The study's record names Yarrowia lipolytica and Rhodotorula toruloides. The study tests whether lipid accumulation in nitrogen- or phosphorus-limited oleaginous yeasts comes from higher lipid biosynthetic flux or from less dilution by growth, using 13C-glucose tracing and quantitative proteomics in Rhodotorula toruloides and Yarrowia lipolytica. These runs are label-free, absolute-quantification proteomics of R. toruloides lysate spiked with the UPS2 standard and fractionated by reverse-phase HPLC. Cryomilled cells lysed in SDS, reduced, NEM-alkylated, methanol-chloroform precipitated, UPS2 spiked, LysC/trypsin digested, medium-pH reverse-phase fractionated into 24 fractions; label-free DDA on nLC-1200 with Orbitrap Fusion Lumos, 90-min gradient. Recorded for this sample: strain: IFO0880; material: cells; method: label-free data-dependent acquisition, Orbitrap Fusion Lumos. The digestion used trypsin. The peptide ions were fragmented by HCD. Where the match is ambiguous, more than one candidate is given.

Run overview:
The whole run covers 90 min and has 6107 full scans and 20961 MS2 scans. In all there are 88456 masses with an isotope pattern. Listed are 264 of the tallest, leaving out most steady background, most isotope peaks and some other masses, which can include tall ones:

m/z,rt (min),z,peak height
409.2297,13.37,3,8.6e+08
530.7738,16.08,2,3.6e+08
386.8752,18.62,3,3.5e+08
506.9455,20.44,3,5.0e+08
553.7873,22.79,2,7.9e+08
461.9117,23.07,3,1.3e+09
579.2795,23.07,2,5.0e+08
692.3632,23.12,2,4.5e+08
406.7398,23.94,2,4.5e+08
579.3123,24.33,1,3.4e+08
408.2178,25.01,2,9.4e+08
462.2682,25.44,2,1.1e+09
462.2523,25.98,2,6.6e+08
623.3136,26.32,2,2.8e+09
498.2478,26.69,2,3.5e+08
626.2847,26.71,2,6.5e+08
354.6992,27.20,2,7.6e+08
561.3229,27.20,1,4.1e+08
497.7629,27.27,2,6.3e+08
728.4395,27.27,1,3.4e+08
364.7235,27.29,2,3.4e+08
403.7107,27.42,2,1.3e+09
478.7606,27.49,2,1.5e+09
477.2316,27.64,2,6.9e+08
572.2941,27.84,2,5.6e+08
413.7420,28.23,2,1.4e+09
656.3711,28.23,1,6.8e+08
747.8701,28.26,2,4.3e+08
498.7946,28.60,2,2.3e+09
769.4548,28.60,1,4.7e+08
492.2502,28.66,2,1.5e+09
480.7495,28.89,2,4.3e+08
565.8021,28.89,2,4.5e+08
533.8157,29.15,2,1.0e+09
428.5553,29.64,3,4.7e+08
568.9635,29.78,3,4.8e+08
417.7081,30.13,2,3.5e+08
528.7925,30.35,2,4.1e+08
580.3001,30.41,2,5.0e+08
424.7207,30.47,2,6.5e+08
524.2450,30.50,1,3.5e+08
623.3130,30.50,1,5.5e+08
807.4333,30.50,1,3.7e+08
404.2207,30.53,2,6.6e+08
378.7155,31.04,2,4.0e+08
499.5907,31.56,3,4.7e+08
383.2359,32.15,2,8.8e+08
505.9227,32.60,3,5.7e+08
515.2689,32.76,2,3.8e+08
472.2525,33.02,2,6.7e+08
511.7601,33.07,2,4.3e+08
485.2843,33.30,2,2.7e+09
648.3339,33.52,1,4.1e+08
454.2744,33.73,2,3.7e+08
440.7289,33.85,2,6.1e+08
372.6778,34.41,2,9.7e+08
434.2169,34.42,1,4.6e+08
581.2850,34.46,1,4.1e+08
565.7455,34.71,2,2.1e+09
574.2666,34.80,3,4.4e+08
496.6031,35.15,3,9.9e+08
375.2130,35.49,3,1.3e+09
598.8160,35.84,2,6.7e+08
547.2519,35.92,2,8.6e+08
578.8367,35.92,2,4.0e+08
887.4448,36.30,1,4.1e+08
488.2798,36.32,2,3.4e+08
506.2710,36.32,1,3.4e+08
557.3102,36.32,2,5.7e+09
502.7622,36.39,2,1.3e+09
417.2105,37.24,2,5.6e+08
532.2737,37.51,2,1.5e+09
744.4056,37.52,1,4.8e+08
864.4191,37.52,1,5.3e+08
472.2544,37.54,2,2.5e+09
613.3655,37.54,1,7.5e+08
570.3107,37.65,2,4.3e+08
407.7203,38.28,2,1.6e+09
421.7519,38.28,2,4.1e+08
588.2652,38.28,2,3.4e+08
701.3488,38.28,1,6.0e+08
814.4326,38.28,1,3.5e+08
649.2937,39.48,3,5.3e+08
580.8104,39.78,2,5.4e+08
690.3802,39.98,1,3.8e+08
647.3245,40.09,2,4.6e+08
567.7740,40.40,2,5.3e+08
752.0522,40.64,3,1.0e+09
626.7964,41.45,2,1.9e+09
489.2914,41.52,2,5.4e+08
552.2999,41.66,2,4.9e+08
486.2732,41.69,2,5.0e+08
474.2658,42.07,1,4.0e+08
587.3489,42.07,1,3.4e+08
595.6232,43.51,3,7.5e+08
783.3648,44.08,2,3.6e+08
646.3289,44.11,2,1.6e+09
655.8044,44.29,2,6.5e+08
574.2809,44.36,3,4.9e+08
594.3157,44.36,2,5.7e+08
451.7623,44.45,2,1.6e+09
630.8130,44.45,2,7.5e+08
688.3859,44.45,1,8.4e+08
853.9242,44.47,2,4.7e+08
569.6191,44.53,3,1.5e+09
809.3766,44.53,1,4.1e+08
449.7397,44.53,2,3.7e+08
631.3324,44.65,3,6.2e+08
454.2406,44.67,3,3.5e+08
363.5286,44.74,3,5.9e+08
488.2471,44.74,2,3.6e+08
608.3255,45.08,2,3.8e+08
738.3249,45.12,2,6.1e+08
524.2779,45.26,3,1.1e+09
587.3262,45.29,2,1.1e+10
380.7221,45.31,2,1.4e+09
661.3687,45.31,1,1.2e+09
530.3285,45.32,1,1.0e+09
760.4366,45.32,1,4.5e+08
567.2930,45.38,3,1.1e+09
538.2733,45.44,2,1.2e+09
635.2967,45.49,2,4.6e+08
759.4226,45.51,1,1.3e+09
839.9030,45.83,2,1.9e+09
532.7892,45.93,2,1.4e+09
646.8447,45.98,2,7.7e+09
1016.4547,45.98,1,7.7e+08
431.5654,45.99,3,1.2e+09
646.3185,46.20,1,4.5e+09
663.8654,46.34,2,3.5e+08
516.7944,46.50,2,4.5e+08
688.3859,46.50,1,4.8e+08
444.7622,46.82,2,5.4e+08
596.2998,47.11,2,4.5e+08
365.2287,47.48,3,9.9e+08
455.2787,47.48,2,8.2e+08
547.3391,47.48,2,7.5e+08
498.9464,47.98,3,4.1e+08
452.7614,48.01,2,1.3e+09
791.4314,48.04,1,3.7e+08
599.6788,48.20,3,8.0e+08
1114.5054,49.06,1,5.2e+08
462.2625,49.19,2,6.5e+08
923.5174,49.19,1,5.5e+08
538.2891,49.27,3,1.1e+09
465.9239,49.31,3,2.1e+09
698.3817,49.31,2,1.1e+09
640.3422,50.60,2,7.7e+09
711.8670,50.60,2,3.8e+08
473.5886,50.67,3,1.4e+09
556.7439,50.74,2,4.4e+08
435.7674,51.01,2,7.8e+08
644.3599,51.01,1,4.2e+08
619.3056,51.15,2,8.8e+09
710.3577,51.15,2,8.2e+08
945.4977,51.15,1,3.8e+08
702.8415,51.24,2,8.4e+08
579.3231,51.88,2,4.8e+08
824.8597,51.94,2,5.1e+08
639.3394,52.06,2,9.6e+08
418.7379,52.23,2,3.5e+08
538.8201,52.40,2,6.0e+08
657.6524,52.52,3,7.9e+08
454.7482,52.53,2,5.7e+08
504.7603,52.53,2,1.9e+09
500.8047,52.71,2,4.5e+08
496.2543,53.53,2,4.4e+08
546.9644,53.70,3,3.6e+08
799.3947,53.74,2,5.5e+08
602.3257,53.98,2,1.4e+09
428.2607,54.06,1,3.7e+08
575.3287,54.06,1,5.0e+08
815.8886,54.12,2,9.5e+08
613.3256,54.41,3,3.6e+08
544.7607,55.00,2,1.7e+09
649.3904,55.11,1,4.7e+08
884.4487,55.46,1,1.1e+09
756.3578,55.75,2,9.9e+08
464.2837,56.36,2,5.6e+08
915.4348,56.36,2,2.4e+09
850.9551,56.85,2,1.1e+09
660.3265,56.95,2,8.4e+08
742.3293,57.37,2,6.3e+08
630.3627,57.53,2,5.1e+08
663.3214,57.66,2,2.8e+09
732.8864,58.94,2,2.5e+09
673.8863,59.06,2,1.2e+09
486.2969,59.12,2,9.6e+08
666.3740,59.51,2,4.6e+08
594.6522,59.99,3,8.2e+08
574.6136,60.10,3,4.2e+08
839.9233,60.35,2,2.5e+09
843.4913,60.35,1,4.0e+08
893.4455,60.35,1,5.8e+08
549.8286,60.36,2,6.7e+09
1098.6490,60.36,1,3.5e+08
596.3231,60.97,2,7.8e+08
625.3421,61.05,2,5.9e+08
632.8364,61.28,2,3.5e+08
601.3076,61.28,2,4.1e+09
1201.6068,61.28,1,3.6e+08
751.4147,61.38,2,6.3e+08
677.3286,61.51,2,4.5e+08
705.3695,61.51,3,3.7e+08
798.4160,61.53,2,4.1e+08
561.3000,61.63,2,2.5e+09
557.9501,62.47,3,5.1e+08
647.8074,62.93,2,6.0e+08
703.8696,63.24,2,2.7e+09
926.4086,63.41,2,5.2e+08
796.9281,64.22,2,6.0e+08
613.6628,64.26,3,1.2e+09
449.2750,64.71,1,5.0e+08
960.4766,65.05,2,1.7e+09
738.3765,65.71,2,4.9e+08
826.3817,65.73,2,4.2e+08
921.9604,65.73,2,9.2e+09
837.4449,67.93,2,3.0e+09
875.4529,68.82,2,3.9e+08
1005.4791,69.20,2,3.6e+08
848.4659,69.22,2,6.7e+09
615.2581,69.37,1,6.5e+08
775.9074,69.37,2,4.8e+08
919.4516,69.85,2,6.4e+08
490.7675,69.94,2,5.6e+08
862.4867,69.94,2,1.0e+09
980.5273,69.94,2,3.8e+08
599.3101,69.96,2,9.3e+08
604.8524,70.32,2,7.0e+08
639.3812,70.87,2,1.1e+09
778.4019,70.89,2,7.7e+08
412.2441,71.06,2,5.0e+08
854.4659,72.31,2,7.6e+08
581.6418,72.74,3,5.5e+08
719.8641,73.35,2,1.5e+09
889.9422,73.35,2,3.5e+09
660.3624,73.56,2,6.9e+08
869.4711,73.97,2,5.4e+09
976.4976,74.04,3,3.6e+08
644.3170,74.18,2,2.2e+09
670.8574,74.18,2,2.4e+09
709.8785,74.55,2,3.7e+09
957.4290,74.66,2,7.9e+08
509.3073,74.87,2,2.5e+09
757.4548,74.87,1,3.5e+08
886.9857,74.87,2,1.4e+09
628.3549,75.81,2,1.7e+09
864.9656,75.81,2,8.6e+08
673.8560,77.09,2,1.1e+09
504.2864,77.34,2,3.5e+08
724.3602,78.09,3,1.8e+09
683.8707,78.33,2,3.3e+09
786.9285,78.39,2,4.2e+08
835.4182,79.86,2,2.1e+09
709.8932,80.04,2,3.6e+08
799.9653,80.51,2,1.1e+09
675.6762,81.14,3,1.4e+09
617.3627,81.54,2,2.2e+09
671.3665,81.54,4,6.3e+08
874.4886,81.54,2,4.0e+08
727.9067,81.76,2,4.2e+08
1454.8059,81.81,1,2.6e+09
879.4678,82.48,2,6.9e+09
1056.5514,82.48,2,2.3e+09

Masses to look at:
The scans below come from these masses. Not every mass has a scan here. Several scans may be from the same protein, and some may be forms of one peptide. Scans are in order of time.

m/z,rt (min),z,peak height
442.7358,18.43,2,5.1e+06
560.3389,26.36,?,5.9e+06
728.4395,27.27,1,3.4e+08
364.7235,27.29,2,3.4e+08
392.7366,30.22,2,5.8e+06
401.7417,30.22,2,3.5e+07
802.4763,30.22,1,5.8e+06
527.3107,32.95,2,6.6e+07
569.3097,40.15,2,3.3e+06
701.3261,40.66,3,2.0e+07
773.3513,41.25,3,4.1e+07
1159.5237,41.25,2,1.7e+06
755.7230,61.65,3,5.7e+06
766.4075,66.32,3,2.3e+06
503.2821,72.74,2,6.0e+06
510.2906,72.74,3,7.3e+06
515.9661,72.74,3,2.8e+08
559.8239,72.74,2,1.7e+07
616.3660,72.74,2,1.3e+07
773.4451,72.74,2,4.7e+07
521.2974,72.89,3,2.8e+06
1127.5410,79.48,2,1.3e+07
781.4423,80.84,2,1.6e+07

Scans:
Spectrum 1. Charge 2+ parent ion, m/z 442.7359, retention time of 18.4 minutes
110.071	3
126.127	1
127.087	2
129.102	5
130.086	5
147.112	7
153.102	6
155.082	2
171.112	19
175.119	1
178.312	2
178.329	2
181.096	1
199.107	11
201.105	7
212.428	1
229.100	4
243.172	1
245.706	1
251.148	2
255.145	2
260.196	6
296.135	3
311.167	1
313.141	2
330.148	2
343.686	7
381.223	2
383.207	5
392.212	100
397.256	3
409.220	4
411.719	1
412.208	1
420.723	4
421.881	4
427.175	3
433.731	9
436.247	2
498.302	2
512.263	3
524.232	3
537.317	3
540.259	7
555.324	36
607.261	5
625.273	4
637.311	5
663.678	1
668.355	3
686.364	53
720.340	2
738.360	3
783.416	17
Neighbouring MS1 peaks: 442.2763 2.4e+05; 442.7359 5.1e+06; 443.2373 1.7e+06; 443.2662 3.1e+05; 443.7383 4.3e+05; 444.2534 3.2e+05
Annotation: y_1 +K = 147.112; y_2 +L = 260.196; y_3 +H = 397.256; y_4 +T = 498.302; y_5 +G = 555.324; y_6 +M = 686.364; y_6^2 = 343.686; y_7 +P = 783.416; y_7^2 = 392.212; b_2 +TP = 199.107; b_3 +M = 330.148; b_6 +GTH = 625.273; b_6^2 = 313.141; b_7 +L = 738.360; y_1-18 = 129.102; y_1-17 = 130.086; y_2-17 = 243.172; y_5-18 = 537.317; y_6-18 = 668.355; y_7-18^2 = 383.207; b_2-18 = 181.096; b_6-18 = 607.261; a_2 = 171.112; p-18^2 = 433.731; PM-28 internal = 201.105; PM internal = 229.100; HL internal = 251.148; GTH internal = 296.135; GTHL internal = 409.220; MGTH internal = 427.175; PMGTHL internal = 637.311; imm H = 110.071
Putative IDs:
1. TPMGTHLK [high]
Source protein: Noc2p family-domain containing protein (AAT19DRAFT_9384, A0A2T0A224)

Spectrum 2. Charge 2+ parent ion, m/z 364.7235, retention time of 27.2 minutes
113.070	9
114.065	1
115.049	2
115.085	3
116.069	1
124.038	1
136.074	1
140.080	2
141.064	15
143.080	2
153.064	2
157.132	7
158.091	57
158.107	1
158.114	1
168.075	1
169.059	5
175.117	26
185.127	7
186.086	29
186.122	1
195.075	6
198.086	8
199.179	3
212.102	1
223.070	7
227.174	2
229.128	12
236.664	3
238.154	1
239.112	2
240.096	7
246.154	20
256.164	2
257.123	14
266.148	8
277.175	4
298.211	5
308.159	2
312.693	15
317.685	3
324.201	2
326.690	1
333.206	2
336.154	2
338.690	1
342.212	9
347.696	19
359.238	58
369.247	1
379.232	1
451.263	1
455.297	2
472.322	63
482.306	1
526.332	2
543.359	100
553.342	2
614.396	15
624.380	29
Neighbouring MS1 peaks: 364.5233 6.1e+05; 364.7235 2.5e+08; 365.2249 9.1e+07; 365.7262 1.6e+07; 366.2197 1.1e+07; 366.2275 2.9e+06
Annotation: y_1 +R = 175.117; y_2 +A = 246.154; y_3 +L = 359.238; y_4 +I = 472.322; y_4^2 = 236.664; y_5 +A = 543.359; y_6 +A = 614.396; b_2 +NA = 186.086; b_3 +A = 257.123; y_3-17 = 342.212; y_4-17 = 455.297; y_5-17 = 526.332; b_2-18 = 168.075; b_2-17 = 169.059; b_3-18 = 239.112; b_3-17 = 240.096; a_2 = 158.091; a_3 = 229.128; AA-28 internal = 115.085; AA internal = 143.080; AI-28 internal = 157.132; AI internal = 185.127; IL-28 internal = 199.179; IL internal = 227.174; AAI internal = 256.164; AIL internal = 298.211; AAIL internal = 369.247
Putative IDs:
1. NAAILAR [high]
Source protein: RHTO0S09e01420g1_1 (RHTO0S_09e01420g, A0A061B336)

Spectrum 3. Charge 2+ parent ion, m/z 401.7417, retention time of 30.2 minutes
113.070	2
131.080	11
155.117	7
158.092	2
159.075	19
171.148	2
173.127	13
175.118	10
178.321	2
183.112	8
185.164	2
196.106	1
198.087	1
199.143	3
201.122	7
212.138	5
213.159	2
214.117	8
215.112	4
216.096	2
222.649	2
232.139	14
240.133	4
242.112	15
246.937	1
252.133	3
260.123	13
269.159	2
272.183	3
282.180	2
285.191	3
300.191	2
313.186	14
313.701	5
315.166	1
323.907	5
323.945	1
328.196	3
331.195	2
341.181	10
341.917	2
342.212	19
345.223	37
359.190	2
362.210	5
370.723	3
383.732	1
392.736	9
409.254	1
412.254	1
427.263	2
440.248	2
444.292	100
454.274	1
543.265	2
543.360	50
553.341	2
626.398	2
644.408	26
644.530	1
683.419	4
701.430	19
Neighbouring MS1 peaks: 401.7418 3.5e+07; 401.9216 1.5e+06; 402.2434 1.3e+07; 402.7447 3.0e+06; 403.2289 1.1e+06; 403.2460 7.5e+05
Annotation: y_1 +R = 175.118; y_2 +G = 232.139; y_3 +L = 345.223; y_4 +V = 444.292; y_4^2 = 222.649; y_5 +V = 543.360; y_5^2 = 272.183; y_6 +T = 644.408; y_7 +G = 701.430; b_2 +TG = 159.075; b_3 +T = 260.123; b_4 +V = 359.190; y_1-17 = 158.092; y_2-17 = 215.112; y_3-17 = 328.196; y_4-17 = 427.263; y_6-18 = 626.398; y_6-18^2 = 313.701; y_7-18 = 683.419; y_7-18^2 = 342.212; b_3-18 = 242.112; b_4-18 = 341.181; b_5-18 = 440.248; a_2 = 131.080; a_4 = 331.195; p-18^2 = 392.736; VV-28 internal = 171.148; TV-28 internal = 173.127; TV-18 internal = 183.112; VL-28 internal = 185.164; VV internal = 199.143; TV internal = 201.122; VL internal = 213.159; TVV-18 internal = 282.180; TVV internal = 300.191
Putative IDs:
1. TGTVVLGR [high]
Source protein: FGENESH: predicted gene_2.382 protein (FGENESH: predicted gene_2.382, A0A0K3C9N9)

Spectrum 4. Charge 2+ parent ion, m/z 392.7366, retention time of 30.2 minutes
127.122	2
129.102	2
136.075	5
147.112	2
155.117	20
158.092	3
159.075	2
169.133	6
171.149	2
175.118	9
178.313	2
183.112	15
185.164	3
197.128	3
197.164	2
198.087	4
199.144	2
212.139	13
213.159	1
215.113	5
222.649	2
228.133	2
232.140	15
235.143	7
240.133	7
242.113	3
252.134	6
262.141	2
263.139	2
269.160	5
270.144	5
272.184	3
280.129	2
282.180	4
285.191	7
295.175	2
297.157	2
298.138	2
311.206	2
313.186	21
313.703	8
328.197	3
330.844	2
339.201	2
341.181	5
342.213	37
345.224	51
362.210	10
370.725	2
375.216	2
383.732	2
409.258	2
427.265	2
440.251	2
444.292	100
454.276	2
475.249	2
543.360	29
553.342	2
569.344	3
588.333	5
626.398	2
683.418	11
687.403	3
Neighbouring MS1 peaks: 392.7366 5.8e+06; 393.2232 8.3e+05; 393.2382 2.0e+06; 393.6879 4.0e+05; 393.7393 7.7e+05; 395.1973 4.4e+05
Compared with scan 3, the neutral mass is about 18.01 Da lighter. The peaks in common include that scan's b_2, y_1, y_2, y_3, y_4, y_4^2, y_5 and y_5^2. Shifted by that mass: that scan's b_3 to 242.113, b_4 to 341.181, y_6 to 626.398, y_7 to 683.418.
Annotation: y_1 +R = 175.118; y_2 +G = 232.140; y_3 +L = 345.224; y_4 +V = 444.292; y_4^2 = 222.649; y_5 +V = 543.360; y_5^2 = 272.184; y_6 +T(-h2o) = 626.398; y_6^2 = 313.703; y_7 +G = 683.418; y_7^2 = 342.213; b_2 +TG = 159.075; b_3 +T(-h2o) = 242.113; b_4 +V = 341.181; b_5 +V = 440.251; y_1-17 = 158.092; y_2-17 = 215.113; y_3-17 = 328.197; y_4-17 = 427.265; a_4 = 313.186; p-18^2 = 383.732; T(-h2o)V-28 internal = 155.117; VV-28 internal = 171.149; T(-h2o)V internal = 183.112; VL-28 internal = 185.164; VV internal = 199.144; VL internal = 213.159; GT(-h2o)V internal = 240.133; T(-h2o)VV internal = 282.180; GT(-h2o)VV internal = 339.201
Putative IDs:
1. TGT(-h2o)VVLGR [fairly high]
Source protein: FGENESH: predicted gene_2.382 protein (FGENESH: predicted gene_2.382, A0A0K3C9N9)

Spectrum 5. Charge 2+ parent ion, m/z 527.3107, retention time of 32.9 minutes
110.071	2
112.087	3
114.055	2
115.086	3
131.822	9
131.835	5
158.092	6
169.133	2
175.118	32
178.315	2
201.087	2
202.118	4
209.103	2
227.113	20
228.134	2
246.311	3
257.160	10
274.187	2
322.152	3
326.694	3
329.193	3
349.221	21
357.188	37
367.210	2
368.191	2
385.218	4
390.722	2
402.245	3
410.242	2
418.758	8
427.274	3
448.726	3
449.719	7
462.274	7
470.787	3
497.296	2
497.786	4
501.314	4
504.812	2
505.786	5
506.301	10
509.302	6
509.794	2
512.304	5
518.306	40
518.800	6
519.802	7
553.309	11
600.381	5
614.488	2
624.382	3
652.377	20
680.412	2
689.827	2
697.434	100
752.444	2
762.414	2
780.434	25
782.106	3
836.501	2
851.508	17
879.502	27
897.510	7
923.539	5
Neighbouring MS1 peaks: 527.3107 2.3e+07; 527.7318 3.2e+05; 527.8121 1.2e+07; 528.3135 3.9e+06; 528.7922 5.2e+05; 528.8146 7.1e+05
Annotation: y_1 +R = 175.118; y_2 +V = 274.187; y_3 +Q = 402.245; y_4 +V = 501.314; y_5 +V = 600.381; y_6 +P = 697.434; y_6^2 = 349.221; y_7^2 +R = 427.274; y_8^2 +S = 470.787; b_1 +(ac)-A = 114.055; b_2 +S = 201.087; b_3 +R = 357.188; b_5 +PV = 553.309; b_6 +V = 652.377; b_6^2 = 326.694; b_7 +Q = 780.434; b_7^2 = 390.722; b_8 +V = 879.502; y_1-17 = 158.092; y_2-17 = 257.160; y_3-17 = 385.218; y_6-17 = 680.412; y_7-17 = 836.501; y_7-17^2 = 418.758; y_8-17 = 923.539; y_8-17^2 = 462.274; a_3 = 329.193; a_6 = 624.382; a_7 = 752.444; a_8 = 851.508; p-18^2 = 518.306; p-17^2 = 518.800; VQ internal = 228.134; imm R-17 = 112.087
Putative IDs:
1. (ac)-ASRPVVQVR [high]
Source protein: RHTO0S09e01420g1_1 (RHTO0S_09e01420g, A0A061B336)

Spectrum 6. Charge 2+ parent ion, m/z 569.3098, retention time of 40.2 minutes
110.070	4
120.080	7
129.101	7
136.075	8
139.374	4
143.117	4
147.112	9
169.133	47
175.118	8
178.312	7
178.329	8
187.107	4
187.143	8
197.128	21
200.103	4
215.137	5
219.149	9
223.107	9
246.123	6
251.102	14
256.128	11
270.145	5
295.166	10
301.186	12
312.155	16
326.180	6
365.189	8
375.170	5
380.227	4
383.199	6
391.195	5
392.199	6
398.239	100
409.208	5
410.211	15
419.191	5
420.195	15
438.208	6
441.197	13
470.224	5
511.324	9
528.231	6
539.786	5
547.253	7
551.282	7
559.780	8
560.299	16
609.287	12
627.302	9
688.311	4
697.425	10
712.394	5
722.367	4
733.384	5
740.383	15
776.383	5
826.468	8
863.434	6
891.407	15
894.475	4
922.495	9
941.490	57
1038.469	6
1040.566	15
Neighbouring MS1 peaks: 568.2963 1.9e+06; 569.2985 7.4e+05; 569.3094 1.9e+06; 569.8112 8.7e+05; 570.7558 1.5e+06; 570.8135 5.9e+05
Annotation: y_1 +K = 147.112; y_3 +PG = 301.186; y_4 +P = 398.239; y_5 +L = 511.324; y_7 +SV = 697.425; y_8 +E = 826.468; y_9 +D = 941.490; y_10 +V = 1040.566; b_2 +PV = 197.128; b_3 +D = 312.155; b_4 +E = 441.197; b_5 +S = 528.231; b_6 +V = 627.302; b_7 +L = 740.383; y_1-18 = 129.101; y_2-17 = 187.107; y_4-18 = 380.227; b_6-18 = 609.287; b_7-18 = 722.367; a_2 = 169.133; p-18^2 = 560.299
Putative IDs:
1. PVDESVLPPGK [high]
Source protein: ribonuclease Z (AAT19DRAFT_9446, A0A2T0A267)

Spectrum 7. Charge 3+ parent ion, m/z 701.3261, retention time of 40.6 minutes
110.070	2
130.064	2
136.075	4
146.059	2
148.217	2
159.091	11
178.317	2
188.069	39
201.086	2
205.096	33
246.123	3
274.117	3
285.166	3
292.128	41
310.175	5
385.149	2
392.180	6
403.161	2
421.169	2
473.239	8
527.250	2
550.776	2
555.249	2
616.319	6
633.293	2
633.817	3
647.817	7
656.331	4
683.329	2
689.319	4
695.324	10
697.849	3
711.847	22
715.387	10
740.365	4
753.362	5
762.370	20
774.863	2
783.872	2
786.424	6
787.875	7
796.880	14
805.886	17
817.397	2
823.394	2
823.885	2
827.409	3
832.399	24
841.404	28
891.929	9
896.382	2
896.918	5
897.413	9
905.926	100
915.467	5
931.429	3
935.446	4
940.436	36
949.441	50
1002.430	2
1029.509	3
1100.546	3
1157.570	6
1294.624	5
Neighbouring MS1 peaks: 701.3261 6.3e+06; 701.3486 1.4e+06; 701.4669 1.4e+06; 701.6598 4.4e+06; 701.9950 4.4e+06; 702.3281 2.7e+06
Annotation: y_1 +W = 205.096; y_2 +S = 292.128; y_3 +E = 421.169; y_9 = 1002.430; b_2 +RQ = 285.166; b_5 +PYA = 616.319; b_6 +V = 715.387; b_7 +A = 786.424; b_8 +E = 915.467; b_9 +N = 1029.509; b_10 +A = 1100.546; b_10^2 = 550.776; b_11 +G = 1157.570; b_12 +H = 1294.624; b_12^2 = 647.817; b_13^2 +Q = 711.847; b_14^2 +T = 762.370; b_15^2 +S = 805.886; b_16^2 +A = 841.404; b_17^2 +E = 905.926; b_18^2 +S = 949.441; y_2-18 = 274.117; y_3-18 = 403.161; b_14-18^2 = 753.362; b_15-18^2 = 796.880; b_16-18^2 = 832.399; b_17-18^2 = 896.918; b_17-17^2 = 897.413; b_18-18^2 = 940.436; p-18^3 = 695.324; AE internal = 201.086; imm H = 110.070; imm Y = 136.075; imm W = 159.091
Putative IDs:
1. RQPYAVAENAGHQTSAESW [high]
Source protein: RHTO0S09e01420g1_1 (RHTO0S_09e01420g, A0A061B336)

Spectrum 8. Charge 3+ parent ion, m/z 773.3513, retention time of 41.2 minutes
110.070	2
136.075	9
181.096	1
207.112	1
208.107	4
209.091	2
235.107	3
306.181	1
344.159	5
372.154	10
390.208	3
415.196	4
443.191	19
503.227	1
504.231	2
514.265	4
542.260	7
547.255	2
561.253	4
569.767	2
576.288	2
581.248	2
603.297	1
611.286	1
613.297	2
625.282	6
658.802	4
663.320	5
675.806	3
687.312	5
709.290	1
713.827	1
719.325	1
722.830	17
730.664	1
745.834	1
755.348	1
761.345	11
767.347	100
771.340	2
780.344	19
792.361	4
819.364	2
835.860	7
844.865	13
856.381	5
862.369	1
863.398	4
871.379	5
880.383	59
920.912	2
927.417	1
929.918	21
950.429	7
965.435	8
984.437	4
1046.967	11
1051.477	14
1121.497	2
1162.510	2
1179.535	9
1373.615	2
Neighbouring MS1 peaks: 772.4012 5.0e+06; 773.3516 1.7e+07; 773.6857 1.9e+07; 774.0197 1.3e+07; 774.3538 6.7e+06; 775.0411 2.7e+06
Annotation: y_4 = 390.208; y_5 +W = 576.288; y_6 +S = 663.320; y_7 +E = 792.361; y_8 +A = 863.398; y_9 +S = 950.429; y_10 +T = 1051.477; y_11 +Q = 1179.535; y_12^2 +H = 658.802; y_13 +G = 1373.615; y_13^2 = 687.312; y_14^2 +A = 722.830; y_15^2 +N(deam) = 780.344; y_16^2 +E = 844.865; y_17^2 +A = 880.383; y_18^2 +V = 929.918; y_19^2 +A = 965.435; y_20^2 +Y = 1046.967; y_21^3 +P = 730.664; y_11-17 = 1162.510; y_14-18^2 = 713.827; y_15-18^2 = 771.340; y_16-18^2 = 835.860; y_17-18^2 = 871.379; y_18-18^2 = 920.912; b_2-18 = 208.107; b_2-17 = 209.091; b_3-17 = 372.154; b_4-17 = 443.191; b_5-17 = 542.260; b_6-17 = 613.297; b_8-18 = 856.381; b_9-18 = 927.417; b_10-18 = 984.437; b_11-18 = 1121.497; b_11-18^2 = 561.253; b_12-18^2 = 625.282; b_13-18^2 = 675.806; b_14-18^2 = 719.325; b_16-18^2 = 819.364; p-18^3 = 767.347; YA-28 internal = 207.112; YA internal = 235.107; imm H = 110.070; imm Y = 136.075
Putative IDs:
1. QPYAVAEN(deam)AGHQTSAESWGTGR [high]
Source protein: RHTO0S09e01420g1_1 (RHTO0S_09e01420g, A0A061B336)

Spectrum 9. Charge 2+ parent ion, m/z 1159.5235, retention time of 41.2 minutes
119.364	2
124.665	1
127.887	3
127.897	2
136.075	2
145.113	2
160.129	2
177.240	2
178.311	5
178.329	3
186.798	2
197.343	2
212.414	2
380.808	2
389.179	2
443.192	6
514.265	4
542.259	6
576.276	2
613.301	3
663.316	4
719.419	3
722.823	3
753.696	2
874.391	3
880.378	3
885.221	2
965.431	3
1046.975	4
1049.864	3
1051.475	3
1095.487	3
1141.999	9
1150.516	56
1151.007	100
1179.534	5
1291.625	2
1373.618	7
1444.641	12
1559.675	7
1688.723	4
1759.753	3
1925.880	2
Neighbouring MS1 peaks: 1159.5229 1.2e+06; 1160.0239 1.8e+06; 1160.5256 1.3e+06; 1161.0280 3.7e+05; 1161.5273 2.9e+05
The same neutral mass as scan 8, at another charge and at about the same time. Shared peaks include scan 8's y_6, y_10, y_11, y_13, y_14^2, y_17^2, y_19^2 and y_20^2.
Annotation: y_5 = 576.276; y_6 +S = 663.316; y_10 = 1051.475; y_11 +Q = 1179.534; y_13 +GH = 1373.618; y_14 +A = 1444.641; y_14^2 = 722.823; y_15 +N(deam) = 1559.675; y_16 +E = 1688.723; y_17 +A = 1759.753; y_17^2 = 880.378; y_19^2 +AV = 965.431; y_20^2 +Y = 1046.975; y_21^2 +P = 1095.487; b_3 +QPY = 389.179; b_8 = 874.391; b_4-17 = 443.192; b_5-17 = 542.259; b_6-17 = 613.301; p-18^2 = 1150.516; p-17^2 = 1151.007; imm Y = 136.075
Putative IDs:
1. QPYAVAEN(deam)AGHQTSAESWGTGR [high]
Source protein: RHTO0S09e01420g1_1 (RHTO0S_09e01420g, A0A061B336)

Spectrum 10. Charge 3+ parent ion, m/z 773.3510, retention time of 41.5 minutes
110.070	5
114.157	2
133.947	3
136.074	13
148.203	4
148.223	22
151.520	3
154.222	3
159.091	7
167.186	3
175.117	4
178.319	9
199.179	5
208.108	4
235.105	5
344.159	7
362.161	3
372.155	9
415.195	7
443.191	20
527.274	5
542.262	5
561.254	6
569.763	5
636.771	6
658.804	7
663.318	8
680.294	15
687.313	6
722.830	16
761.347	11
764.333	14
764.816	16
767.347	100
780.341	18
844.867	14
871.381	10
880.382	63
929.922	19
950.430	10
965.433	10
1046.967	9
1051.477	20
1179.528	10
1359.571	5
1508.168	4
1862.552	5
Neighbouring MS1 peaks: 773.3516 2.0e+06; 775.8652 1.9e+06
Same precursor as scan 8 and at about the same time. Shared peaks include that scan's y_13^2, y_14^2, y_15^2, y_16^2, y_17^2, y_18^2, y_19^2 and y_20^2.
Annotation: y_1 +R = 175.117; y_6 = 663.318; y_9 +SAE = 950.430; y_10 +T = 1051.477; y_11 +Q = 1179.528; y_12^2 +H = 658.804; y_13^2 +G = 687.313; y_14^2 +A = 722.830; y_15^2 +N(deam) = 780.341; y_16^2 +E = 844.867; y_17^2 +A = 880.382; y_18^2 +V = 929.922; y_19^2 +A = 965.433; y_20^2 +Y = 1046.967; y_17-18^2 = 871.381; b_2-18 = 208.108; b_3-17 = 372.155; b_4-17 = 443.191; b_5-17 = 542.262; b_11-18^2 = 561.254; p-18^3 = 767.347; YA internal = 235.105; imm H = 110.070; imm Y = 136.074; imm W = 159.091
Putative IDs:
1. QPYAVAEN(deam)AGHQTSAESWGTGR [high]
Source protein: RHTO0S09e01420g1_1 (RHTO0S_09e01420g, A0A061B336)

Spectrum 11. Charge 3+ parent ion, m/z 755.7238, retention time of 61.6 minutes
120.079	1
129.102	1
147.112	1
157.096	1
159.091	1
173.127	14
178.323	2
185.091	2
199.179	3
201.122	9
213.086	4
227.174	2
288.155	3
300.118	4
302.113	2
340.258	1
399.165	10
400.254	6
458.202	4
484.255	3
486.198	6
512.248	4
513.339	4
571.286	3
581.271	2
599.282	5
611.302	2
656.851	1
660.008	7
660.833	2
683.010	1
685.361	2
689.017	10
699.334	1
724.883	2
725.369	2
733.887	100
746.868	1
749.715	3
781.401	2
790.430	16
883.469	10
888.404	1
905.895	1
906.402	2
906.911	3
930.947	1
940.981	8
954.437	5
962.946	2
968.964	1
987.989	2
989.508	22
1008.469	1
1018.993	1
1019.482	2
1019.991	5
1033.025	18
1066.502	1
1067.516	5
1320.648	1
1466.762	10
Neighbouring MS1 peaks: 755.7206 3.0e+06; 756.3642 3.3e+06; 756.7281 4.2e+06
Annotation: y_1 +K = 147.112; y_4 +PGV = 400.254; y_5 +L = 513.339; y_13^2 = 656.851; y_14^2 +G = 685.361; y_15 +P = 1466.762; y_15^2 = 733.887; y_16^2 +I = 790.430; y_17^2 +W = 883.469; y_18^2 +D = 940.981; y_19^2 +P = 989.508; y_19^3 = 660.008; y_20^2 +S = 1033.025; y_20^3 = 689.017; b_2 +TV = 201.122; b_3 +S = 288.155; y_1-18 = 129.102; y_15-18^2 = 724.883; y_15-17^2 = 725.369; b_15-17^2 = 746.868; a_2 = 173.127; p-18^3 = 749.715; GV internal = 157.096; SP internal = 185.091; PD internal = 213.086; SPD internal = 300.118; DW internal = 302.113; PDW internal = 399.165; SPDW internal = 486.198; PDWI internal = 512.248; imm W = 159.091
Putative IDs:
1. TVSPDWIPGTGANGRQDLPGVK [high]
Source protein: FGENESH: predicted gene_2.382 protein (FGENESH: predicted gene_2.382, A0A0K3C9N9)

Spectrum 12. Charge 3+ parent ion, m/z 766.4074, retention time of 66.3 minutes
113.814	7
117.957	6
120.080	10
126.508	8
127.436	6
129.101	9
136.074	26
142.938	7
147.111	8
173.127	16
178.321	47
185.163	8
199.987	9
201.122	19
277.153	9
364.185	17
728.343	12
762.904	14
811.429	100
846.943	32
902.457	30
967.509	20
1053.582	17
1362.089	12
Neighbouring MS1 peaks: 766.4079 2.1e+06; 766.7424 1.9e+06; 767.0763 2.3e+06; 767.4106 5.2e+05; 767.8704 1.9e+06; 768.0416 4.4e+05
Annotation: y_1 +K = 147.111; y_13^2 = 762.904; y_14^2 +P = 811.429; y_15^2 +A = 846.943; y_17^2 +LQ = 967.509; b_2 +SL = 201.122; b_3 +Y = 364.185; y_1-18 = 129.101; y_16-17^2 = 902.457; a_2 = 173.127; LY internal = 277.153; imm Y = 136.074
Putative IDs:
1. SLYLQAPPQLEEATRPNLEK [fairly high]
Source protein: NEDD8-activating enzyme E1 catalytic subunit (FGENESH: predicted gene_1.513, A0A0K3C7L6)

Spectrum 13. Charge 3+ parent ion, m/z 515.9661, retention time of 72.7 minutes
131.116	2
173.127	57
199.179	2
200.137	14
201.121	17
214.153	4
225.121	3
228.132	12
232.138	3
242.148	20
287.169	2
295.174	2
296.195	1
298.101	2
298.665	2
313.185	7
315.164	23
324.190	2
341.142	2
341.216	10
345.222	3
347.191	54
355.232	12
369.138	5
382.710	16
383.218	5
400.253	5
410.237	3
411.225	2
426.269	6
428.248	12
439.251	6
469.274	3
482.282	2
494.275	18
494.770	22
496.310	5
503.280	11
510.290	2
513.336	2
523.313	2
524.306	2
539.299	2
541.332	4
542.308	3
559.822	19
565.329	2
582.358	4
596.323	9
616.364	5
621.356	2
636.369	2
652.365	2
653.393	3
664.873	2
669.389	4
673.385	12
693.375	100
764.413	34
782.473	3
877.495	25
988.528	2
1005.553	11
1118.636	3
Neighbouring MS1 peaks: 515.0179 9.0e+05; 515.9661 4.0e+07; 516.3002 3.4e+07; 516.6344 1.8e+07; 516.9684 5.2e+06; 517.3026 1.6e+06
Annotation: y_2 +GR = 232.138; y_3 +L = 345.222; y_4 +H = 482.282; y_5 +G = 539.299; y_6 +G = 596.323; y_6^2 = 298.665; y_7 +P = 693.375; y_7^2 = 347.191; y_8 +A = 764.413; y_8^2 = 382.710; y_9 +L = 877.495; y_9^2 = 439.251; y_10 +Q = 1005.553; y_10^2 = 503.280; y_11 +L = 1118.636; y_11^2 = 559.822; y_12^2 +L = 616.364; y_13^2 +N = 673.385; b_2 +SL = 201.121; b_3 +N = 315.164; b_4 +L = 428.248; b_5 +L = 541.332; b_6 +Q = 669.389; b_7 +L = 782.473; y_10-17 = 988.528; y_10-17^2 = 494.770; y_13-17^2 = 664.873; b_4-18 = 410.237; b_4-17 = 411.225; b_5-17 = 524.306; b_6-17 = 652.365; a_2 = 173.127; a_3 = 287.169; a_4 = 400.253; a_5 = 513.336; p-17^3 = 510.290; LN-28 internal = 200.137; LQ-28 internal = 214.153; LN internal = 228.132; LQ internal = 242.148; QLA internal = 313.185; LNL internal = 341.216; LLQ internal = 355.232; LQLA internal = 426.269; NLLQ internal = 469.274
Putative IDs:
1. SLNLLQLAPGGHLGR [high]
Source protein: RHTO0S09e01420g1_1 (RHTO0S_09e01420g, A0A061B336)

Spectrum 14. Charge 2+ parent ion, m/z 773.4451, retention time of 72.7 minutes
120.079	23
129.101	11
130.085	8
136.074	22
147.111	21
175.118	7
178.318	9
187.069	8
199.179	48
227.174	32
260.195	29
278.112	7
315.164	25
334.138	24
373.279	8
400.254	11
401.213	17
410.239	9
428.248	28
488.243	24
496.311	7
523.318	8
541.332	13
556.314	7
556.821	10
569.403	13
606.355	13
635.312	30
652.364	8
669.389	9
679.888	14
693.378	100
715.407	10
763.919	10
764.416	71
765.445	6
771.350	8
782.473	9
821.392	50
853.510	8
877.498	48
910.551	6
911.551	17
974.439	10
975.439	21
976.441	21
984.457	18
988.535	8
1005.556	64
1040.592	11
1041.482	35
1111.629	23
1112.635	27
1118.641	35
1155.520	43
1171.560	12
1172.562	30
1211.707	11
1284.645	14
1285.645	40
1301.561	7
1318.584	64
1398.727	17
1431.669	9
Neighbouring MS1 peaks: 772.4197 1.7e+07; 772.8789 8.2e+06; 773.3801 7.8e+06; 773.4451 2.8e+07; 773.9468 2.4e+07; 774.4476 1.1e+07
The same neutral mass as scan 13, in a different charge state and at about the same time. Shared peaks include scan 13's b_5, b_6, b_7, y_7, y_8, y_9, y_10 and y_11.
Annotation: y_1 +R = 175.118; y_7 = 693.378; y_8 +A = 764.416; y_9 +L = 877.498; y_10 +Q = 1005.556; y_11 +L = 1118.641; b_3 +SLN = 315.164; b_4 +L = 428.248; b_5 +L = 541.332; b_6 +Q = 669.389; b_7 +L = 782.473; b_8 +A = 853.510; y_10-17 = 988.535; b_4-18 = 410.239; b_5-18 = 523.318; b_6-17 = 652.364; b_7-17 = 765.445; a_4 = 400.254
Putative IDs:
1. SLNLLQLAPGGHLGR [high]
Source protein: RHTO0S09e01420g1_1 (RHTO0S_09e01420g, A0A061B336)
Likely co-fragmented peptide: ILYNGYWFSPER/2 at m/z 772.88, with b_2 = 227.174; y_3 = 401.213; y_4 = 488.243; y_5 = 635.312; y_6 = 821.392; y_7 = 984.457; y_9 = 1155.520; y_10 = 1318.584; y_11 = 1431.669

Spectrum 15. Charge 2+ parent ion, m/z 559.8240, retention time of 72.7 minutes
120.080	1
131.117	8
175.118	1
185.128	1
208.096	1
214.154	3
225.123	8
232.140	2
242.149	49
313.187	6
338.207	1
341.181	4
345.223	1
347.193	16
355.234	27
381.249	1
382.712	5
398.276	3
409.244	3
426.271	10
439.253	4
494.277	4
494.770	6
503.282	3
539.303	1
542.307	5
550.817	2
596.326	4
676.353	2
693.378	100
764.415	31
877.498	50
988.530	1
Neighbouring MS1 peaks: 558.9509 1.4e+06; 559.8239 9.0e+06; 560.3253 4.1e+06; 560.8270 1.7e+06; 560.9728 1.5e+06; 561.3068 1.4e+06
Compared with scan 14, the neutral mass is about 427.24 Da lighter. The two peak together, so the shorter may have broken off the longer in the ion source. Shared peaks include scan 14's y_1, y_7, y_8 and y_9. Shifted by that mass: that scan's b_6 to 242.149 (b_2 here), b_7 to 355.234 (b_3 here), b_8 to 426.271 (b_4 here).
Annotation: y_1 +R = 175.118; y_2 +G = 232.140; y_3 +L = 345.223; y_5 +GH = 539.303; y_6 +G = 596.326; y_7 +P = 693.378; y_7^2 = 347.193; y_8 +A = 764.415; y_8^2 = 382.712; y_9 +L = 877.498; y_9^2 = 439.253; y_10^2 +Q = 503.282; b_2 +LQ = 242.149; b_3 +L = 355.234; b_4 +A = 426.271; y_7-17 = 676.353; y_10-17 = 988.530; y_10-17^2 = 494.770; b_2-17 = 225.123; b_3-17 = 338.207; b_4-17 = 409.244; a_2 = 214.154; a_4 = 398.276; p-18^2 = 550.817; LA internal = 185.128; QLA internal = 313.187
Putative IDs:
1. LQLAPGGHLGR [high]
Source protein: RHTO0S09e01420g1_1 (RHTO0S_09e01420g, A0A061B336)

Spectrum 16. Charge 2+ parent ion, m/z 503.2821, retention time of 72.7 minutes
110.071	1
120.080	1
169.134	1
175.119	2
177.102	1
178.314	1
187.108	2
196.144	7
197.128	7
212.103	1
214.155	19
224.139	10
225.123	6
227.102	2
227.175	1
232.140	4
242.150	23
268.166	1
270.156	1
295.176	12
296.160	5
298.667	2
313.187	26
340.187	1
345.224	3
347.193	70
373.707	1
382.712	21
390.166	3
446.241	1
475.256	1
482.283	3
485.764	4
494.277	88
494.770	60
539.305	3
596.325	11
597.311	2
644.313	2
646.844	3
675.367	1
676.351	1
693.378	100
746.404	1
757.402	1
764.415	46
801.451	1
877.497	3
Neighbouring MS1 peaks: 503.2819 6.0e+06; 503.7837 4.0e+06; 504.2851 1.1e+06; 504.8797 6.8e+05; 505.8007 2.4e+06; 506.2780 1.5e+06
Compared with scan 15, the neutral mass is about 113.08 Da lighter. The two peak together, so the shorter may have broken off the longer in the ion source. Recurring here: scan 15's y_3, y_5, y_6, y_7, y_7^2, y_8, y_8^2 and y_9. Moved by the same mass: that scan's b_3 to 242.150 (b_2 here), b_4 to 313.187 (b_3 here).
Annotation: y_1 +R = 175.119; y_2 +G = 232.140; y_3 +L = 345.224; y_4 +H = 482.283; y_5 +G = 539.305; y_5^2 = 270.156; y_6 +G = 596.325; y_6^2 = 298.667; y_7 +P = 693.378; y_7^2 = 347.193; y_8 +A = 764.415; y_8^2 = 382.712; y_9 +L = 877.497; b_2 +QL = 242.150; b_3 +A = 313.187; y_7-17 = 676.351; b_2-18 = 224.139; b_2-17 = 225.123; b_3-18 = 295.176; b_3-17 = 296.160; b_7-17 = 644.313; b_8-17 = 757.402; a_2 = 214.155; p-18^2 = 494.277; p-17^2 = 494.770; PGG internal = 212.103; imm H = 110.071
Putative IDs:
1. QLAPGGHLGR [high]
Source protein: RHTO0S09e01420g1_1 (RHTO0S_09e01420g, A0A061B336)

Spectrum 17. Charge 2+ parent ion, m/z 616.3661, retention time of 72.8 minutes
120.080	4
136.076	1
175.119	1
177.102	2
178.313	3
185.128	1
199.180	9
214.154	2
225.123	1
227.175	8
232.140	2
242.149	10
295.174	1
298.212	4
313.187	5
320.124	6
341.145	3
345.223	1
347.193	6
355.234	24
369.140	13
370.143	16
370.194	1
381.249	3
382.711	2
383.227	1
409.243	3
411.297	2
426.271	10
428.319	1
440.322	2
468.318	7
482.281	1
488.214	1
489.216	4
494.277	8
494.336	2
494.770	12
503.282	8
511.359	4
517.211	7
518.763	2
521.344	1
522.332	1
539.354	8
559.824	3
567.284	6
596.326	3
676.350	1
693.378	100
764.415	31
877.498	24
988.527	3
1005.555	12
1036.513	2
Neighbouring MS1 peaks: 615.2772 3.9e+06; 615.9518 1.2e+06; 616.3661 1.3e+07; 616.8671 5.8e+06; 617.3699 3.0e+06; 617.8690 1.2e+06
Relative to scan 15, this peptide measures about 113.08 Da heavier. The two peak together, so the shorter may have broken off the longer in the ion source. Shared peaks include that scan's y_3, y_6, y_7, y_7^2, y_8, y_8^2, y_9 and y_10^2. Shifted by that mass: scan 15's b_2 to 355.234 (b_3 here), b_3 to 468.318 (b_4 here), b_4 to 539.354 (b_5 here).
Annotation: y_1 +R = 175.119; y_2 +G = 232.140; y_3 +L = 345.223; y_4 +H = 482.281; y_6 +GG = 596.326; y_7 +P = 693.378; y_7^2 = 347.193; y_8 +A = 764.415; y_8^2 = 382.711; y_9 +L = 877.498; y_10 +Q = 1005.555; y_10^2 = 503.282; y_11^2 +L = 559.824; b_2 +LL = 227.175; b_3 +Q = 355.234; b_4 +L = 468.318; b_5 +A = 539.354; y_7-17 = 676.350; y_10-17 = 988.527; y_10-17^2 = 494.770; b_5-18 = 521.344; b_5-17 = 522.332; a_2 = 199.180; a_4 = 440.322; a_5 = 511.359; LA internal = 185.128; LQ-28 internal = 214.154; LQ internal = 242.149; QLA internal = 313.187; LQLA internal = 426.271
Putative IDs:
1. LLQLAPGGHLGR [high]
Source protein: RHTO0S09e01420g1_1 (RHTO0S_09e01420g, A0A061B336)

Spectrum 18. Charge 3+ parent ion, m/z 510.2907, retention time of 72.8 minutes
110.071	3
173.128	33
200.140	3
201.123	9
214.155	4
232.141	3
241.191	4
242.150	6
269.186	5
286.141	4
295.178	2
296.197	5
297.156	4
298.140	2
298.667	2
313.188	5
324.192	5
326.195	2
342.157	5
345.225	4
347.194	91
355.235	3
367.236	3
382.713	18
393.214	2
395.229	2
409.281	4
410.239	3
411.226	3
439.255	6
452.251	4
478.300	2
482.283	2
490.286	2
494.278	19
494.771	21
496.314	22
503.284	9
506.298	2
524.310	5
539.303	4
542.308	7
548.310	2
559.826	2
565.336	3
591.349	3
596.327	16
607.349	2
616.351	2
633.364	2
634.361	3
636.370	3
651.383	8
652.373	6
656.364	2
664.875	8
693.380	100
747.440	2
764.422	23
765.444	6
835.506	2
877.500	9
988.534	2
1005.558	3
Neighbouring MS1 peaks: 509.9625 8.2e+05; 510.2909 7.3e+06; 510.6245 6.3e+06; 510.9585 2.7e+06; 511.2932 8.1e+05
Against scan 14, the neutral mass is about 17.03 Da lighter. The peaks in common include that scan's y_7, y_8, y_9 and y_10. Moved by the same mass: scan 14's b_3 to 298.140, b_4 to 411.226, b_5 to 524.310, b_6 to 652.373, b_7 to 765.444.
Annotation: y_2 +GR = 232.141; y_3 +L = 345.225; y_4 +H = 482.283; y_5 +G = 539.303; y_6 +G = 596.327; y_6^2 = 298.667; y_7 +P = 693.380; y_7^2 = 347.194; y_8 +A = 764.422; y_8^2 = 382.713; y_9 +L = 877.500; y_9^2 = 439.255; y_10 +Q = 1005.558; y_10^2 = 503.284; y_11^2 +L = 559.826; y_13^2 +N(-nh3)L = 664.875; b_2 +SL = 201.123; b_3 +N(-nh3) = 298.140; b_4 +L = 411.226; b_5 +L = 524.310; b_6 +Q = 652.373; b_7 +L = 765.444; y_10-17 = 988.534; y_10-17^2 = 494.771; y_13-17^2 = 656.364; b_4-18 = 393.214; b_5-18 = 506.298; b_6-18 = 634.361; b_7-18 = 747.440; a_2 = 173.128; a_5 = 496.314; LQ-28 internal = 214.155; LQ internal = 242.150; QLA internal = 313.188; LN(-nh3)L internal = 324.192; LLQ internal = 355.235; QLAP internal = 410.239; N(-nh3)LLQ internal = 452.251; imm H = 110.071
Putative IDs:
1. SLN(-nh3)LLQLAPGGHLGR [medium]
Source protein: RHTO0S09e01420g1_1 (RHTO0S_09e01420g, A0A061B336), if the peptide is right

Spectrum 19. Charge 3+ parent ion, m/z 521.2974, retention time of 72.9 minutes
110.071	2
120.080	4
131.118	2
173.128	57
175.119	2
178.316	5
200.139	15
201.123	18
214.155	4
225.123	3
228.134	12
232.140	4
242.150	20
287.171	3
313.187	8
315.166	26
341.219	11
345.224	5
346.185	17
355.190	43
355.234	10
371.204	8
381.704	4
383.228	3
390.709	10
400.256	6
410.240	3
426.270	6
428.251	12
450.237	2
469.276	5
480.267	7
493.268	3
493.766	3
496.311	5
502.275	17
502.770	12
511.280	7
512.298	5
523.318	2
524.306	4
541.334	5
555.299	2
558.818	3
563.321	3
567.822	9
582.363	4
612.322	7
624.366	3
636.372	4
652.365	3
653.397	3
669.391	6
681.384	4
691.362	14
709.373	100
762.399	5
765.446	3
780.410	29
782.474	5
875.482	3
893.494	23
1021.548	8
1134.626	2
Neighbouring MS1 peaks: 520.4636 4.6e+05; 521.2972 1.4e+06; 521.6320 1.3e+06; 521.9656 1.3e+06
Relative to scan 13, this peptide measures about 15.99 Da heavier. Shared peaks include that scan's b_2, b_3, b_4, b_5, b_6, b_7, y_2 and y_3. Shifted by that mass, divided by the ion's charge: scan 13's y_5 to 555.299, y_6 to 612.322, y_7 to 709.373, y_7^2 to 355.190, y_8 to 780.410.
Annotation: y_1 +R = 175.119; y_2 +G = 232.140; y_3 +L = 345.224; y_5 +GH(ox) = 555.299; y_6 +G = 612.322; y_7 +P = 709.373; y_7^2 = 355.190; y_8 +A = 780.410; y_8^2 = 390.709; y_9 +L = 893.494; y_10 +Q = 1021.548; y_10^2 = 511.280; y_11 +L = 1134.626; y_11^2 = 567.822; y_12^2 +L = 624.366; y_13^2 +N = 681.384; b_2 +SL = 201.123; b_3 +N = 315.166; b_4 +L = 428.251; b_5 +L = 541.334; b_6 +Q = 669.391; b_7 +L = 782.474; y_4-18 = 480.267; y_10-17^2 = 502.770; b_4-18 = 410.240; b_5-18 = 523.318; b_5-17 = 524.306; b_6-17 = 652.365; b_7-17 = 765.446; a_2 = 173.128; a_3 = 287.171; a_4 = 400.256; LN-28 internal = 200.139; LQ-28 internal = 214.155; LN internal = 228.134; LQ internal = 242.150; QLA internal = 313.187; LNL internal = 341.219; LLQ internal = 355.234; LQLA internal = 426.270; NLLQ internal = 469.276; imm H = 110.071
Putative IDs:
1. SLNLLQLAPGGH(ox)LGR [medium]
Source protein: RHTO0S09e01420g1_1 (RHTO0S_09e01420g, A0A061B336), if the peptide is right

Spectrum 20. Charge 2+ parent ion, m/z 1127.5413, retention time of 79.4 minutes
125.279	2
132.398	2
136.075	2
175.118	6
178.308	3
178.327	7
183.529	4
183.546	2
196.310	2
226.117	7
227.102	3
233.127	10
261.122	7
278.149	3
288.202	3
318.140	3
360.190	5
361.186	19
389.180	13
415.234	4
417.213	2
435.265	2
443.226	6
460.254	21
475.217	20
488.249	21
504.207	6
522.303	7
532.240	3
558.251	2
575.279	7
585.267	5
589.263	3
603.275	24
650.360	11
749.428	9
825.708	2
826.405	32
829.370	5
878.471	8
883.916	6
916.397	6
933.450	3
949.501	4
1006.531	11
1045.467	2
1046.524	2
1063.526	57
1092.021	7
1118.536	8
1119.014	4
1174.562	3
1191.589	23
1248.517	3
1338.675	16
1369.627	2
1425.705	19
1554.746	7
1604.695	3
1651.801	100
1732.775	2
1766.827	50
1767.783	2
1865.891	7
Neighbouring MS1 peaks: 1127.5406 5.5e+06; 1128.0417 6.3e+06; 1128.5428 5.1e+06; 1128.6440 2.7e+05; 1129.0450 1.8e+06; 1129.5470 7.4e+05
Annotation: y_1 +R = 175.118; y_2 +L = 288.202; y_4 +SF = 522.303; y_5 +Q = 650.360; y_6 +V = 749.428; y_7 +E = 878.471; y_8 +A = 949.501; y_9 +G = 1006.531; y_12 +FQG = 1338.675; y_13 +S = 1425.705; y_14 +E = 1554.746; y_15 +P = 1651.801; y_15^2 = 826.405; y_16 +D = 1766.827; y_16^2 = 883.916; y_17 +V = 1865.891; y_17^2 = 933.450; y_20^2 +GPY = 1092.021; b_3 +AGP = 226.117; b_4 +Y = 389.180; b_5 +V = 488.249; b_6 +D = 603.275; b_8 +PE = 829.370; b_9 +S = 916.397; b_17 = 1732.775; y_10-17 = 1046.524; b_6-18 = 585.267; b_10-18 = 1045.467; a_4 = 361.186; a_5 = 460.254; a_6 = 575.279; p-18^2 = 1118.536; p-17^2 = 1119.014; PE internal = 227.102; PY-28 internal = 233.127; PY internal = 261.122; PYV internal = 360.190; GPYV internal = 417.213; PYVD internal = 475.217; PESFQ internal = 589.263; imm Y = 136.075
Putative IDs:
1. AGPYVDPESFQGGAEVQSFLR [high]
Source protein: NEDD8-activating enzyme E1 catalytic subunit (FGENESH: predicted gene_1.513, A0A0K3C7L6)

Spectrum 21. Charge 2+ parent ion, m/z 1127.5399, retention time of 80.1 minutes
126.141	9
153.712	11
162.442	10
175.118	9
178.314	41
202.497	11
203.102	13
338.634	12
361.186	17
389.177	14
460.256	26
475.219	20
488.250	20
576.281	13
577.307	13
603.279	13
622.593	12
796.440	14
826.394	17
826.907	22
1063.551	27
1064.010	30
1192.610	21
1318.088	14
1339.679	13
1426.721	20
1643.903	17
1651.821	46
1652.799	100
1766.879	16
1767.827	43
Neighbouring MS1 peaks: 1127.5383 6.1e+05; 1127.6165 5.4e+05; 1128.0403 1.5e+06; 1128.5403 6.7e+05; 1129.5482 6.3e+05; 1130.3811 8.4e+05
Same precursor as scan 20. Shared peaks include scan 20's b_4, b_5, b_6, y_1, y_15 and y_15^2.
Annotation: y_1 +R = 175.118; y_10 = 1063.551; y_15 = 1651.821; y_15^2 = 826.394; b_4 = 389.177; b_5 +V = 488.250; b_6 +D = 603.279; a_4 = 361.186; a_5 = 460.256; PYVD internal = 475.219
Putative IDs:
1. AGPYVDPESFQGGAEVQSFLR [fairly high]
Source protein: NEDD8-activating enzyme E1 catalytic subunit (FGENESH: predicted gene_1.513, A0A0K3C7L6)

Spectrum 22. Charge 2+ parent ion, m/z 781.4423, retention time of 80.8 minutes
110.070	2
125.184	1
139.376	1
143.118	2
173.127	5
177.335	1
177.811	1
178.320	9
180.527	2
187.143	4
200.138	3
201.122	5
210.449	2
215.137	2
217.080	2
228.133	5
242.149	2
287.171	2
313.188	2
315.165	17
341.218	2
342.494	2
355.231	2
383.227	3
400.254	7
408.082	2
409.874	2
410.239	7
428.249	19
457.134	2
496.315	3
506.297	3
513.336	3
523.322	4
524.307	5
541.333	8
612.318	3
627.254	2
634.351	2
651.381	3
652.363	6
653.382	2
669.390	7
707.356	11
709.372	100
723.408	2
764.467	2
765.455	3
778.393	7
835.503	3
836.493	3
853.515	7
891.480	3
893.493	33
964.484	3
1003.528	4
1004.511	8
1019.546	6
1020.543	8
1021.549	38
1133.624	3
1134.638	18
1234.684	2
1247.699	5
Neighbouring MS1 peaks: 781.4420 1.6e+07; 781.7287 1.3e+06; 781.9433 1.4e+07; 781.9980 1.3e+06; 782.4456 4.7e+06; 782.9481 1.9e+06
Relative to scan 13, this peptide measures about 15.99 Da heavier. Shared peaks include that scan's b_2, b_3, b_4, b_5 and b_6. Moved by the same mass: scan 13's y_6 to 612.318, y_7 to 709.372, y_9 to 893.493, y_10 to 1021.549, y_11 to 1134.638.
Annotation: y_6 = 612.318; y_7 +P = 709.372; y_9 +LA = 893.493; y_10 +Q = 1021.549; y_11 +L = 1134.638; b_2 +SL = 201.122; b_3 +N = 315.165; b_4 +L = 428.249; b_5 +L = 541.333; b_6 +Q = 669.390; b_8 +LA = 853.515; b_4-18 = 410.239; b_5-18 = 523.322; b_5-17 = 524.307; b_6-18 = 651.381; b_6-17 = 652.363; b_7-18 = 764.467; b_7-17 = 765.455; b_8-18 = 835.503; b_8-17 = 836.493; a_2 = 173.127; a_3 = 287.171; a_4 = 400.254; a_5 = 513.336; LN-28 internal = 200.138; LN internal = 228.133; LQ internal = 242.149; QLA internal = 313.188; LNL internal = 341.218; LLQ internal = 355.231; imm H = 110.070
Putative IDs:
1. SLNLLQLAPGGH(ox)LGR [low]
2. SLNLLQLAP(ox)GGHLGR [very low]
Source protein: RHTO0S09e01420g1_1 (RHTO0S_09e01420g, A0A061B336), if the peptide is right

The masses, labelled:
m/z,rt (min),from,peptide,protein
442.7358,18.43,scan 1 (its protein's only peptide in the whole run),TPMGTHLK,Noc2p family-domain containing protein (A0A2T0A224) (rests on one peptide)
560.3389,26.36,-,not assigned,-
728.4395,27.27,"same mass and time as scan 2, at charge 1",NAAILAR,RHTO0S09e01420g1_1 (A0A061B336)
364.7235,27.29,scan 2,NAAILAR,RHTO0S09e01420g1_1 (A0A061B336)
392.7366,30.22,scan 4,TGT(-h2o)VVLGR,FGENESH: predicted gene_2.382 protein (A0A0K3C9N9)
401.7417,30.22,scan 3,TGTVVLGR,FGENESH: predicted gene_2.382 protein (A0A0K3C9N9)
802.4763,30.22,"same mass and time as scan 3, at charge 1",TGTVVLGR,FGENESH: predicted gene_2.382 protein (A0A0K3C9N9)
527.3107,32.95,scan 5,(ac)-ASRPVVQVR,RHTO0S09e01420g1_1 (A0A061B336)
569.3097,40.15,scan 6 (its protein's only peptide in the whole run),PVDESVLPPGK,ribonuclease Z (A0A2T0A267) (rests on one peptide)
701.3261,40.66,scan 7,RQPYAVAENAGHQTSAESW,RHTO0S09e01420g1_1 (A0A061B336)
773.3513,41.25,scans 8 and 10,QPYAVAEN(deam)AGHQTSAESWGTGR,RHTO0S09e01420g1_1 (A0A061B336)
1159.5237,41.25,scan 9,QPYAVAEN(deam)AGHQTSAESWGTGR,RHTO0S09e01420g1_1 (A0A061B336)
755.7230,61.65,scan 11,TVSPDWIPGTGANGRQDLPGVK,FGENESH: predicted gene_2.382 protein (A0A0K3C9N9)
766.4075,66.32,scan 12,SLYLQAPPQLEEATRPNLEK,NEDD8-activating enzyme E1 catalytic subunit (A0A0K3C7L6)
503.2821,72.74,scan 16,QLAPGGHLGR,RHTO0S09e01420g1_1 (A0A061B336)
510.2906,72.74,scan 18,SLN(-nh3)LLQLAPGGHLGR (uncertain),"RHTO0S09e01420g1_1 (A0A061B336), if the peptide is right"
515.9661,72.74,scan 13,SLNLLQLAPGGHLGR,RHTO0S09e01420g1_1 (A0A061B336)
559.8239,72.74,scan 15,LQLAPGGHLGR,RHTO0S09e01420g1_1 (A0A061B336)
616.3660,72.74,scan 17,LLQLAPGGHLGR,RHTO0S09e01420g1_1 (A0A061B336)
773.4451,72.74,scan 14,SLNLLQLAPGGHLGR,RHTO0S09e01420g1_1 (A0A061B336)
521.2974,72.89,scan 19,SLNLLQLAPGGH(ox)LGR (uncertain),"RHTO0S09e01420g1_1 (A0A061B336), if the peptide is right"
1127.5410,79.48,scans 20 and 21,AGPYVDPESFQGGAEVQSFLR,NEDD8-activating enzyme E1 catalytic subunit (A0A0K3C7L6)
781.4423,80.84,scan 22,SLNLLQLAPGGH(ox)LGR (uncertain),"RHTO0S09e01420g1_1 (A0A061B336), if the peptide is right"

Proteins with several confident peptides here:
- Scans 2, 5, 7, 8, 9, 10, 13, 14, 15, 16 and 17: 8 peptides of RHTO0S09e01420g1_1 (RHTO0S_09e01420g, A0A061B336). These scans cover residues 2-10, 47-69, 232-246 and 321-327 of its 373 residues. Scans 18, 19 and 22 may belong here too.
- Scans 3, 4 and 11: 2 peptides of FGENESH: predicted gene_2.382 protein (FGENESH: predicted gene_2.382, A0A0K3C9N9). These scans cover residues 40-61 and 226-233 of its 296 residues.
- Scans 12, 20 and 21: 2 peptides of NEDD8-activating enzyme E1 catalytic subunit (FGENESH: predicted gene_1.513, A0A0K3C7L6). These scans cover residues 16-36 and 375-394 of its 426 residues.